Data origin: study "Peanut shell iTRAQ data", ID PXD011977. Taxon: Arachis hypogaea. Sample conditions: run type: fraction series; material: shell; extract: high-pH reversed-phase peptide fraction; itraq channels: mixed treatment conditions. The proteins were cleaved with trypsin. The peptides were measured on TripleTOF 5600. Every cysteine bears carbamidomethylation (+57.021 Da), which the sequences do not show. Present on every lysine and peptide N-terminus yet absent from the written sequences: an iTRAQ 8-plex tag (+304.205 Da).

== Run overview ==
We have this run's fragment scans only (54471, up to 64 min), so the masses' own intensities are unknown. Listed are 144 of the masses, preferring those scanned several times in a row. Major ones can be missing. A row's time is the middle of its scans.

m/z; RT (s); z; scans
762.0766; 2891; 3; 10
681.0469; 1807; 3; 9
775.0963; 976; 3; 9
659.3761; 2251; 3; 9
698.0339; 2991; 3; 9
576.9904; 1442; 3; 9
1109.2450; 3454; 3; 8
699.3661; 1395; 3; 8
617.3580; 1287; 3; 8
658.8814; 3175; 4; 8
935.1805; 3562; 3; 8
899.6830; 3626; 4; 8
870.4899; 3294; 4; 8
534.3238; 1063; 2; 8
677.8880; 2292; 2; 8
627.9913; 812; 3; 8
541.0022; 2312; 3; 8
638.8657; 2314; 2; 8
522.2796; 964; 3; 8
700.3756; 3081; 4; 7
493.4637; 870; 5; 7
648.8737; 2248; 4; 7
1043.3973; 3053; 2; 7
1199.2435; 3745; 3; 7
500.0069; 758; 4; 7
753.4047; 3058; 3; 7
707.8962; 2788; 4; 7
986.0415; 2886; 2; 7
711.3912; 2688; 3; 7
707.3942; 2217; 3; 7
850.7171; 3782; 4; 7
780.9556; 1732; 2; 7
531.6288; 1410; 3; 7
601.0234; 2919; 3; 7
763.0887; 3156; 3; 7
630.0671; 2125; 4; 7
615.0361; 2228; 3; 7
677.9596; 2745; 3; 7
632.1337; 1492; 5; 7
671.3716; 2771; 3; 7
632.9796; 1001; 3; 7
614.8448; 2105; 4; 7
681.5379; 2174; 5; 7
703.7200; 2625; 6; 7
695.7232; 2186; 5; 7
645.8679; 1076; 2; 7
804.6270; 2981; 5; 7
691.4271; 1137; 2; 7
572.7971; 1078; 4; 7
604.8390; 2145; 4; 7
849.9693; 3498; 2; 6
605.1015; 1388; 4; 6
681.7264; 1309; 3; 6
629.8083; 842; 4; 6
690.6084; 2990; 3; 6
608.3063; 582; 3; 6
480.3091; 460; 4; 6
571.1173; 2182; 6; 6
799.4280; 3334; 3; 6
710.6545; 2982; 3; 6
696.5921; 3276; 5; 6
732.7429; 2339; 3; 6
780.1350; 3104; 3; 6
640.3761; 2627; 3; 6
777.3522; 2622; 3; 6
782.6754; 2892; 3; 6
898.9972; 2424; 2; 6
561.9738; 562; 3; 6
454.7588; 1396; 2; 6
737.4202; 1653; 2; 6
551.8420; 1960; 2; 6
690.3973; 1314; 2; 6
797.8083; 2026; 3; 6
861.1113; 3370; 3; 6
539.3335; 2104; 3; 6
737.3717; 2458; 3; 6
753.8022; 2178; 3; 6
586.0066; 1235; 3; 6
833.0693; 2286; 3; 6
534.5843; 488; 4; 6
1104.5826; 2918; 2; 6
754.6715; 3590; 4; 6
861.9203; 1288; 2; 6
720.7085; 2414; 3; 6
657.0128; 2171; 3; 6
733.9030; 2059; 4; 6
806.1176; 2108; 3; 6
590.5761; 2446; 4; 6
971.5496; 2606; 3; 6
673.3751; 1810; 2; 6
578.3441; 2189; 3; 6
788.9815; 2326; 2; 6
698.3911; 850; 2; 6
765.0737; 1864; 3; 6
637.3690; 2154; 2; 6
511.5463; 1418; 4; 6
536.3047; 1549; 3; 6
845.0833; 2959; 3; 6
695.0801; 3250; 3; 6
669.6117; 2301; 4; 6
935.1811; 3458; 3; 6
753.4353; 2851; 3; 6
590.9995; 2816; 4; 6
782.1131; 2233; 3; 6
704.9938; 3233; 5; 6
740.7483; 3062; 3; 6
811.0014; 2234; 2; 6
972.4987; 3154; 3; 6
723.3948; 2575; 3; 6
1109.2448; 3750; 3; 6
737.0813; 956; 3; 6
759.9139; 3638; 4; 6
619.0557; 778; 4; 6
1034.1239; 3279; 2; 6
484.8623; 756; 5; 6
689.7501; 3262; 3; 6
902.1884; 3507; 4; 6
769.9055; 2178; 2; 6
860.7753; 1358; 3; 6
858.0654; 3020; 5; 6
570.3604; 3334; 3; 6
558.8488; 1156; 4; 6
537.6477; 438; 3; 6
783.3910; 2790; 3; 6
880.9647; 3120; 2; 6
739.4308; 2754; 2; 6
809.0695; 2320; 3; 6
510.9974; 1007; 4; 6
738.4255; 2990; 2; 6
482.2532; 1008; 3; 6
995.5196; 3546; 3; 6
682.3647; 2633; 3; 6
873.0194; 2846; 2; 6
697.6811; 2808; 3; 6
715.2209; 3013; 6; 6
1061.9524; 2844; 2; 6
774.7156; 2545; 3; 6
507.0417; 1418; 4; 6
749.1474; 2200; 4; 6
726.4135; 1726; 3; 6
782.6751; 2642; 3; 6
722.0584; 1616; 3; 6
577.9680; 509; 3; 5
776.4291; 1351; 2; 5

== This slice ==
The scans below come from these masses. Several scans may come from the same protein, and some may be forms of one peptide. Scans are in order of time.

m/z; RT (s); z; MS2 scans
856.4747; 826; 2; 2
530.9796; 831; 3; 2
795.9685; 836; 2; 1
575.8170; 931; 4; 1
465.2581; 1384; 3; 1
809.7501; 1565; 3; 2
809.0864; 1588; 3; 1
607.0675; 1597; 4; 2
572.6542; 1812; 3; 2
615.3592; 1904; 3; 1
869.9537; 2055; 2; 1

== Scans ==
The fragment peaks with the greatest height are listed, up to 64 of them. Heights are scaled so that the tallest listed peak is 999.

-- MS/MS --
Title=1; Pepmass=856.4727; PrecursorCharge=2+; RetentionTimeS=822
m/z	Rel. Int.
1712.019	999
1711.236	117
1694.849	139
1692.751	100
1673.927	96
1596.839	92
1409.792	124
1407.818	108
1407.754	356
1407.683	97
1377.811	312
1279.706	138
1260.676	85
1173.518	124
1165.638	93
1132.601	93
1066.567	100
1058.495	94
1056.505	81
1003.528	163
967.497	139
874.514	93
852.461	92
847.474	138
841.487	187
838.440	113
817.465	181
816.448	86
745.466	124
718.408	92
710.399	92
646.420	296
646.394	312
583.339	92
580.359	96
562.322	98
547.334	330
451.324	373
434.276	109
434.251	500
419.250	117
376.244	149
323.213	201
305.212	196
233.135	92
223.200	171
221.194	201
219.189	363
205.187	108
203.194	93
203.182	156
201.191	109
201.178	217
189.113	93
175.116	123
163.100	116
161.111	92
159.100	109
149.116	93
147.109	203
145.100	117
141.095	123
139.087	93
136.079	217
Likeliest peptide: EIVVEEEEK
Posterior probability: 90%
Other contenders: n/a
From: Plasma membrane-associated cation-binding protein (Ahy_B04g070361, A0A444ZGE9)
Ions assigned: b1 = 434.251 | y1 = 451.324 | b2 = 547.334 | b3 = 646.420 | whole tag = 305.212 | y5 = 967.497 | precursor-H2O²⁺ = 847.474 | b4 = 745.466 | y4 = 838.440 | y6 = 1066.567 | y2 = 580.359 | y7 = 1165.638 | b5 = 874.514 | b7 = 1132.601 | y8-H2O = 1260.676

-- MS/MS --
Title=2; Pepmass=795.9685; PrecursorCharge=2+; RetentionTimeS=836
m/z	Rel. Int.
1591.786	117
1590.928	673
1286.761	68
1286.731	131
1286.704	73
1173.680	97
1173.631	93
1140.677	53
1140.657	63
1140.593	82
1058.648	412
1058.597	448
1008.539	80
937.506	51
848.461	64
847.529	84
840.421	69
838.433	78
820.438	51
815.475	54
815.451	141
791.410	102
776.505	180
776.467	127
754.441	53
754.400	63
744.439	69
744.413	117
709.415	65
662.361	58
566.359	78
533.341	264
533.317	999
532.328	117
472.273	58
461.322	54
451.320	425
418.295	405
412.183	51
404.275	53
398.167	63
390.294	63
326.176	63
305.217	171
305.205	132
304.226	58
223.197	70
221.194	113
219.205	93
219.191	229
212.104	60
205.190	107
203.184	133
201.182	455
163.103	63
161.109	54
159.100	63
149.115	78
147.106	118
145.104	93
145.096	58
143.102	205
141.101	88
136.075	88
Likeliest peptide: IDPNAPLDK
Posterior probability: 99%
Other contenders: n/a
From: S-(hydroxymethyl)glutathione dehydrogenase (Ahy_B02g058895, A0A445AFM7)
Ions assigned: b2 = 533.317 | y7 = 1058.597 | y1 = 451.320 | b1 = 418.295 | b5 = 815.451 | y4 = 776.467 | b4 = 744.413 | y8 = 1173.631 | y5 = 847.529 | b8 = 1140.593 | b7-NH3 = 1008.539 | a1 = 390.294 | internal DPNA = 398.167 | y6-H2O²⁺ = 472.273

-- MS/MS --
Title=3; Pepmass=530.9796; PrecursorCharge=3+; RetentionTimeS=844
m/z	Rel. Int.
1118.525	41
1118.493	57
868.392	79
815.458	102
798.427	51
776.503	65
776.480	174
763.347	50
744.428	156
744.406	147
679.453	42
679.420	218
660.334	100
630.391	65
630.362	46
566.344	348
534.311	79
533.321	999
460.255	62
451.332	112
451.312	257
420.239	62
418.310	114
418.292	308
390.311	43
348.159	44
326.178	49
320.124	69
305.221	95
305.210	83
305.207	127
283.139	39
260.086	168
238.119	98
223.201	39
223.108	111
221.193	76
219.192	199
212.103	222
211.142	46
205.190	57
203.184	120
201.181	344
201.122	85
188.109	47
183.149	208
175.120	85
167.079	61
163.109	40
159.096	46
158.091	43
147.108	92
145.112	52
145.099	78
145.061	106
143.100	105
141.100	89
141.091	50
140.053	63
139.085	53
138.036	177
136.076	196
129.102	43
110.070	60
The same neutral mass as scan 2, at another charge and at about the same time. The peaks in common include that scan's b1, b2, b4, b5, y1 and y4.
Likeliest peptide: IDPNAPLDK
Posterior probability: 99%
Other contenders: n/a
From: S-(hydroxymethyl)glutathione dehydrogenase (Ahy_B02g058895, A0A445AFM7)
Ions assigned: b2 = 533.321 | y2 = 566.344 | b1 = 418.292 | y1 = 451.312 | y3 = 679.420 | y4 = 776.480 | b4 = 744.428 | b5 = 815.458 | whole tag = 305.210 | b5-NH3 = 798.427 | internal PNA = 283.139

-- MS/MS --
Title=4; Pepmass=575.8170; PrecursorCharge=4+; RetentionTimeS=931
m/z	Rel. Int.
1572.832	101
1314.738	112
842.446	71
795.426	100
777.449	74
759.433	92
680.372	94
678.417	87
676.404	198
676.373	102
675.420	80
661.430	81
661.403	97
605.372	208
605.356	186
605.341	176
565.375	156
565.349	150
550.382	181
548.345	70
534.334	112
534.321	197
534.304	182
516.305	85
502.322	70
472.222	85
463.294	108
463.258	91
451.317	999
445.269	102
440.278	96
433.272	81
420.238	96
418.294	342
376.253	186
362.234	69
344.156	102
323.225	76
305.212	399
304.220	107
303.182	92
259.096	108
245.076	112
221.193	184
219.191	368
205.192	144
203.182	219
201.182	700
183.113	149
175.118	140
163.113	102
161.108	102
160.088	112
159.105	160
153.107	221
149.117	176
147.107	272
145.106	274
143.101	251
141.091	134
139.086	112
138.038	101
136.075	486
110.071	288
Likeliest peptide: LFDDSKEEYNK
Posterior probability: 99%
Other contenders: n/a
From: Plasma membrane-associated cation-binding protein (Ahy_B04g070361, A0A444ZGE9)
Ions assigned: y1 = 451.317 | imm(Y) = 136.075 | whole tag = 305.212 | b1 = 418.294 | b2 = 565.375 | b6 = 1314.738 | b8 = 1572.832 | b4 = 795.426 | y4-H2O²⁺ = 420.238 | y2-NH3 = 548.345

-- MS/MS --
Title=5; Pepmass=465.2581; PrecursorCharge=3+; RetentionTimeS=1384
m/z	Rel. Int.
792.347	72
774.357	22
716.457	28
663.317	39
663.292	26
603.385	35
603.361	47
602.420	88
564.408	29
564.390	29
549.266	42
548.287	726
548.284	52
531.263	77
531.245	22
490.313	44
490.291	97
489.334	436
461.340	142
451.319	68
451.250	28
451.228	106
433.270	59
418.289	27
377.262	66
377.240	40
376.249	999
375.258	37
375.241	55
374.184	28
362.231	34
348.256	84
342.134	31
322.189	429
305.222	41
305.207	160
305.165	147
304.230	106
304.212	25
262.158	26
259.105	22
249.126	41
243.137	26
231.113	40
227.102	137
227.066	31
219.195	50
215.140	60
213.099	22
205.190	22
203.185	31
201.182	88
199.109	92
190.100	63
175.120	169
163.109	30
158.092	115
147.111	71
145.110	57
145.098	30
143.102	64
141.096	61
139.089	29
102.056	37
Likeliest peptide: ALLEDPEFR
Posterior probability: 99%
Other contenders: n/a
From: L-ascorbate peroxidase (Ahy_A03g016422, A0A445A8F3)
Ions assigned: b1 = 376.249 | b2 = 489.334 | y2 = 322.189 | y1 = 175.120 | y2-NH3 = 305.165 | a2 = 461.340 | internal PE = 227.102 | y1-NH3 = 158.092 | y3 = 451.228 | internal PE-CO = 199.109 | b3 = 602.420 | a1 = 348.256 | y4-NH3 = 531.263 | y6 = 792.347 | y4 = 548.284 | y5 = 663.317 | imm(E) = 102.056

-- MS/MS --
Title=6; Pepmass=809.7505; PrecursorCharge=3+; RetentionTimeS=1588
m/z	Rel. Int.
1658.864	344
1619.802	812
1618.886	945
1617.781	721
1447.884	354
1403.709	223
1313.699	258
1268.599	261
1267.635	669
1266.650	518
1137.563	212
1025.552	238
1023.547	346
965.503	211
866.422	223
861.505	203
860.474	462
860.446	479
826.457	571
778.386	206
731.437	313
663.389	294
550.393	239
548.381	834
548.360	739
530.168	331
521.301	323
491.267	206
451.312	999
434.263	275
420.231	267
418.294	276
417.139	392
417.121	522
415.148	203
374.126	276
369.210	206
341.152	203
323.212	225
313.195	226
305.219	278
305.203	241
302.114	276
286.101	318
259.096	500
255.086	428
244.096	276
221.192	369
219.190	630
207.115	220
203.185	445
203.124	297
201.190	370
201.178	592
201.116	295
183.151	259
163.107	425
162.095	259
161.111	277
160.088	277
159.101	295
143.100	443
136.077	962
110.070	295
Likeliest peptide: ESPLEYN(deam)EYAVYDPK at M+1
Posterior probability: 45%
Other contenders: ESPLEYNEYAVYDPK at M+2, probability 45%
Either deamidation, or the instrument picked a heavier isotope.
From: Poly [ADP-ribose] polymerase (Ahy_A03g017030, A0A445E5A9)
Ions assigned, taking the likeliest candidate: y1 = 451.312 | imm(Y) = 136.077 | y2 = 548.381 | b8 = 1267.635 | y4 = 826.457 | b5 = 860.474 | b6 = 1023.547 | b2 = 521.301 | b4 = 731.437 | y3 = 663.389 | b1 = 434.263 | y9 = 1403.709

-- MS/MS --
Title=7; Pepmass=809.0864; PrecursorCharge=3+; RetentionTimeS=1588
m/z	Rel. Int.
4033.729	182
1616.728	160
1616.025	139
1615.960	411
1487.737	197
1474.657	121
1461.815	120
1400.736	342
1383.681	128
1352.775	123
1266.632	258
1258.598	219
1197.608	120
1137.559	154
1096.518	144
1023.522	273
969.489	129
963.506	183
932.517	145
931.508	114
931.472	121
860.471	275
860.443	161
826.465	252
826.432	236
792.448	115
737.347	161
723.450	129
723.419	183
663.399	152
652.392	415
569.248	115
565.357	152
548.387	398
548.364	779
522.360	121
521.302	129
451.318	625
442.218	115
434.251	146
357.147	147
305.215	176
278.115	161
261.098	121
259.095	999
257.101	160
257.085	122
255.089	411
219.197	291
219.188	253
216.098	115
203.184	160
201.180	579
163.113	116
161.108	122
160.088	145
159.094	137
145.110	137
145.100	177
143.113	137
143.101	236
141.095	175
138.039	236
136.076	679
Likeliest peptide: ESPLEYNEYAVYDPK
Posterior probability: 99%
Other contenders: n/a
From: Poly [ADP-ribose] polymerase (Ahy_A03g017030, A0A445E5A9)
Ions assigned: y2 = 548.364 | imm(Y) = 136.076 | y1 = 451.318 | b5 = 860.471 | b6 = 1023.522 | b8 = 1266.632 | y4 = 826.465 | b7 = 1137.559 | y3 = 663.399 | b1 = 434.251

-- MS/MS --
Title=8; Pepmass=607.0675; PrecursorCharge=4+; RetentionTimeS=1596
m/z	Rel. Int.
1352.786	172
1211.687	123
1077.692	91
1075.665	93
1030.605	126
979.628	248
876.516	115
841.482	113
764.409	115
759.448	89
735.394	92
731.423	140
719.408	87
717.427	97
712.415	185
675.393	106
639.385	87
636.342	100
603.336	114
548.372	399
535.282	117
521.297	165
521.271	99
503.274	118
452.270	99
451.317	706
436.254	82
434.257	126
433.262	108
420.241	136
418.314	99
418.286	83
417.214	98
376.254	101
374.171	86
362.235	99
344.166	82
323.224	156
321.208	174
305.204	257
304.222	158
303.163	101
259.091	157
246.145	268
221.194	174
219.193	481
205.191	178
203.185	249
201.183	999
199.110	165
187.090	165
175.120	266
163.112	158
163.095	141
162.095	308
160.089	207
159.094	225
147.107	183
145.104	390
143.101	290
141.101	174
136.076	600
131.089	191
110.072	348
Same neutral mass as scan 7, at another charge and at about the same time. Shared peaks include that scan's b1, y1 and y2.
Likeliest peptide: ESPLEYNEYAVYDPK
Posterior probability: 90%
Other contenders: n/a
From: Poly [ADP-ribose] polymerase (Ahy_A03g017030, A0A445E5A9)
Ions assigned: y1 = 451.317 | imm(Y) = 136.076 | y2 = 548.372 | b2 = 521.297 | b4 = 731.423 | b1 = 434.257 | b2-H2O = 503.274

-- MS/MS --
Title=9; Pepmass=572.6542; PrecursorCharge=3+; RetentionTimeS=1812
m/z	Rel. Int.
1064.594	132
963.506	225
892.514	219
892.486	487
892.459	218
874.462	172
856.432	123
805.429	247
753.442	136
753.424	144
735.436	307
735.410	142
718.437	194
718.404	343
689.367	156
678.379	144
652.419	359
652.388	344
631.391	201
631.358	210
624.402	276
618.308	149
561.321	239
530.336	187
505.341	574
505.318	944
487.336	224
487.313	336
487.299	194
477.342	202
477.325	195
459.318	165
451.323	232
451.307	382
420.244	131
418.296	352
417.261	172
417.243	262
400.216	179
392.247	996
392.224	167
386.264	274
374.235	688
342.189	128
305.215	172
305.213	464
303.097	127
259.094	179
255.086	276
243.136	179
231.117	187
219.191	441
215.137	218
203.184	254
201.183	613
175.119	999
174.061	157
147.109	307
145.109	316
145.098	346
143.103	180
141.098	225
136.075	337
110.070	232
Likeliest peptide: SLFTASSSTLLER
Posterior probability: 99%
Other contenders: n/a
From: Phytochrome (phyB, A0A109NWZ2)
Ions assigned: y1 = 175.119 | b1 = 392.247 | y8 = 892.486 | whole tag = 305.213 | b3 = 652.388 | y6 = 718.404 | b2-H2O = 487.313 | b4-H2O = 735.436 | a3 = 624.402 | y3 = 417.243 | y7 = 805.429 | y9 = 963.506 | a2 = 477.342 | y4 = 530.336 | y3-NH3 = 400.216 | y8-H2O = 874.462 | b4 = 753.442

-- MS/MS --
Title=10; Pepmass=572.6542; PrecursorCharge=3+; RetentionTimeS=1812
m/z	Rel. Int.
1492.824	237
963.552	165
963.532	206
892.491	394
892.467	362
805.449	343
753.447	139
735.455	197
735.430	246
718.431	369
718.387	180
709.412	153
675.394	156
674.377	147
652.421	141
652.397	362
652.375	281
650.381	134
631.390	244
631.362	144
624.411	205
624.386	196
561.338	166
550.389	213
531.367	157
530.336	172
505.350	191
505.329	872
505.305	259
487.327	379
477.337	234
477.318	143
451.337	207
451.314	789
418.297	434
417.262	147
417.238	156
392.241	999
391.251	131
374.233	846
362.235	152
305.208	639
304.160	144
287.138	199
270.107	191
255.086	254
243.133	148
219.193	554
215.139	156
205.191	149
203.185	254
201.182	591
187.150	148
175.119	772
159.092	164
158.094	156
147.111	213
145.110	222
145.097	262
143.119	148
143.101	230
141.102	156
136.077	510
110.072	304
Same precursor as scan 9 and at about the same time. Recurring here: scan 9's b1, b3, b4, y1, y3, y4 and y8.
Likeliest peptide: SLFTASSSTLLER
Posterior probability: 99%
Other contenders: n/a
From: Phytochrome (phyB, A0A109NWZ2)
Ions assigned: b1 = 392.241 | b2 = 505.329 | y1 = 175.119 | b2-H2O = 487.327 | y8 = 892.467 | b3 = 652.397 | y7 = 805.449 | b4-H2O = 735.430 | y5 = 631.390 | a2 = 477.337 | a3 = 624.411 | y2-NH3 = 287.138 | y4 = 530.336 | y1-NH3 = 158.094 | y3 = 417.238 | y2 = 304.160 | b4 = 753.447

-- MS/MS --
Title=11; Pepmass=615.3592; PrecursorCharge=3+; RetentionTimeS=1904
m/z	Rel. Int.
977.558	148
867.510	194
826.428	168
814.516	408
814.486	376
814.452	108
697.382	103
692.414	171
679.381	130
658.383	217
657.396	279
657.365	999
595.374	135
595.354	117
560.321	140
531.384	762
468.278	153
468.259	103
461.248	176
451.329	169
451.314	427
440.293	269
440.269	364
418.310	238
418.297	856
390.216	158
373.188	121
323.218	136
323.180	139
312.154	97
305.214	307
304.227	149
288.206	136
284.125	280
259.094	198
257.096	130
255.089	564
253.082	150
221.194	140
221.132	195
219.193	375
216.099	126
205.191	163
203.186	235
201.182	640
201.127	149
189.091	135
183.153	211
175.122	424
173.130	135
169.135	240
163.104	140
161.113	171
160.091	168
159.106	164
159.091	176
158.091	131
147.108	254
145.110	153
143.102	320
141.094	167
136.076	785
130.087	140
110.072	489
Likeliest peptide: LLPADYPIPVASQR
Posterior probability: 99%
Other contenders: n/a
From: Histone deacetylase interacting domain-containing protein (Ahy_B10g105361, A0A444X889)
Ions assigned: y6 = 657.365 | b1 = 418.297 | imm(Y) = 136.076 | b2 = 531.384 | y1 = 175.122 | b5 = 814.486 | whole tag = 305.214 | internal PAD = 284.125 | y8 = 867.510 | y4 = 461.248 | y3 = 390.216 | b6 = 977.558 | y5 = 560.321 | y1-NH3 = 158.091 | y3-NH3 = 373.188

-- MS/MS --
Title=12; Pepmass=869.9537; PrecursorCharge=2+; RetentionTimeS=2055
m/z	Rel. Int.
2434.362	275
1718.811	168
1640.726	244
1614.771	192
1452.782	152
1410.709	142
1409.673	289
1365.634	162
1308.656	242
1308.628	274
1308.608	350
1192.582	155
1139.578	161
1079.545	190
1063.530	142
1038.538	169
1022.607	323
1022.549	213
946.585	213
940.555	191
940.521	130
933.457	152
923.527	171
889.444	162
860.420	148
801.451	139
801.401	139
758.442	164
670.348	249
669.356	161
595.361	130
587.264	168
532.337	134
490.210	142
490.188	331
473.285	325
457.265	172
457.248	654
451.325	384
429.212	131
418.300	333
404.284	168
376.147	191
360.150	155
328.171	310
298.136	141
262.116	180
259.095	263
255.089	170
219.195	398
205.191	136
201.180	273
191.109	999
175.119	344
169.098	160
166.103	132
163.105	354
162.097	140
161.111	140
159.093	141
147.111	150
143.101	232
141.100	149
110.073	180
Likeliest peptide: LEEFDNVDNALR
Posterior probability: 60%
Other contenders: n/a
From: Poly [ADP-ribose] polymerase (Ahy_A03g017030, A0A445E5A9), if the peptide is right
Ions assigned: y1 = 175.119 | b1 = 418.300 | y4 = 473.285 | y6-NH3 = 670.348 | y6-H2O = 669.356 | y10 = 1192.582 | y9 = 1063.530

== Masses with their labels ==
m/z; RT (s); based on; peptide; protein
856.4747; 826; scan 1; EIVVEEEEK; Plasma membrane-associated cation-binding protein (A0A444ZGE9)
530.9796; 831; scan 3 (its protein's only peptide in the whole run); IDPNAPLDK; S-(hydroxymethyl)glutathione dehydrogenase (A0A445AFM7) (rests on one peptide)
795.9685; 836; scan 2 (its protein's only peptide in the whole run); IDPNAPLDK; S-(hydroxymethyl)glutathione dehydrogenase (A0A445AFM7) (rests on one peptide)
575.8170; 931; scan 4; LFDDSKEEYNK; Plasma membrane-associated cation-binding protein (A0A444ZGE9)
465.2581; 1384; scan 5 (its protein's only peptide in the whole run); ALLEDPEFR; L-ascorbate peroxidase (A0A445A8F3) (rests on one peptide)
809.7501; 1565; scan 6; ESPLEYN(deam)EYAVYDPK at M+1 (uncertain); Poly [ADP-ribose] polymerase (A0A445E5A9)
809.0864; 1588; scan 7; ESPLEYNEYAVYDPK; Poly [ADP-ribose] polymerase (A0A445E5A9)
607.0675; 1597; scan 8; ESPLEYNEYAVYDPK; Poly [ADP-ribose] polymerase (A0A445E5A9)
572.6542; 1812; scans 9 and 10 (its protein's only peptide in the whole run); SLFTASSSTLLER; phyB (rests on one peptide)
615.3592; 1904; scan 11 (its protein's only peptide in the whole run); LLPADYPIPVASQR; Histone deacetylase interacting domain-containing protein (A0A444X889) (rests on one peptide)
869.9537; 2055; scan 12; LEEFDNVDNALR (uncertain); Poly [ADP-ribose] polymerase (A0A445E5A9), if the peptide is right

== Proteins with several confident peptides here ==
- Scans 1 and 4: 2 peptides of Plasma membrane-associated cation-binding protein (Ahy_B04g070361, A0A444ZGE9). These scans cover residues 32-42 and 155-163 of its 223 residues.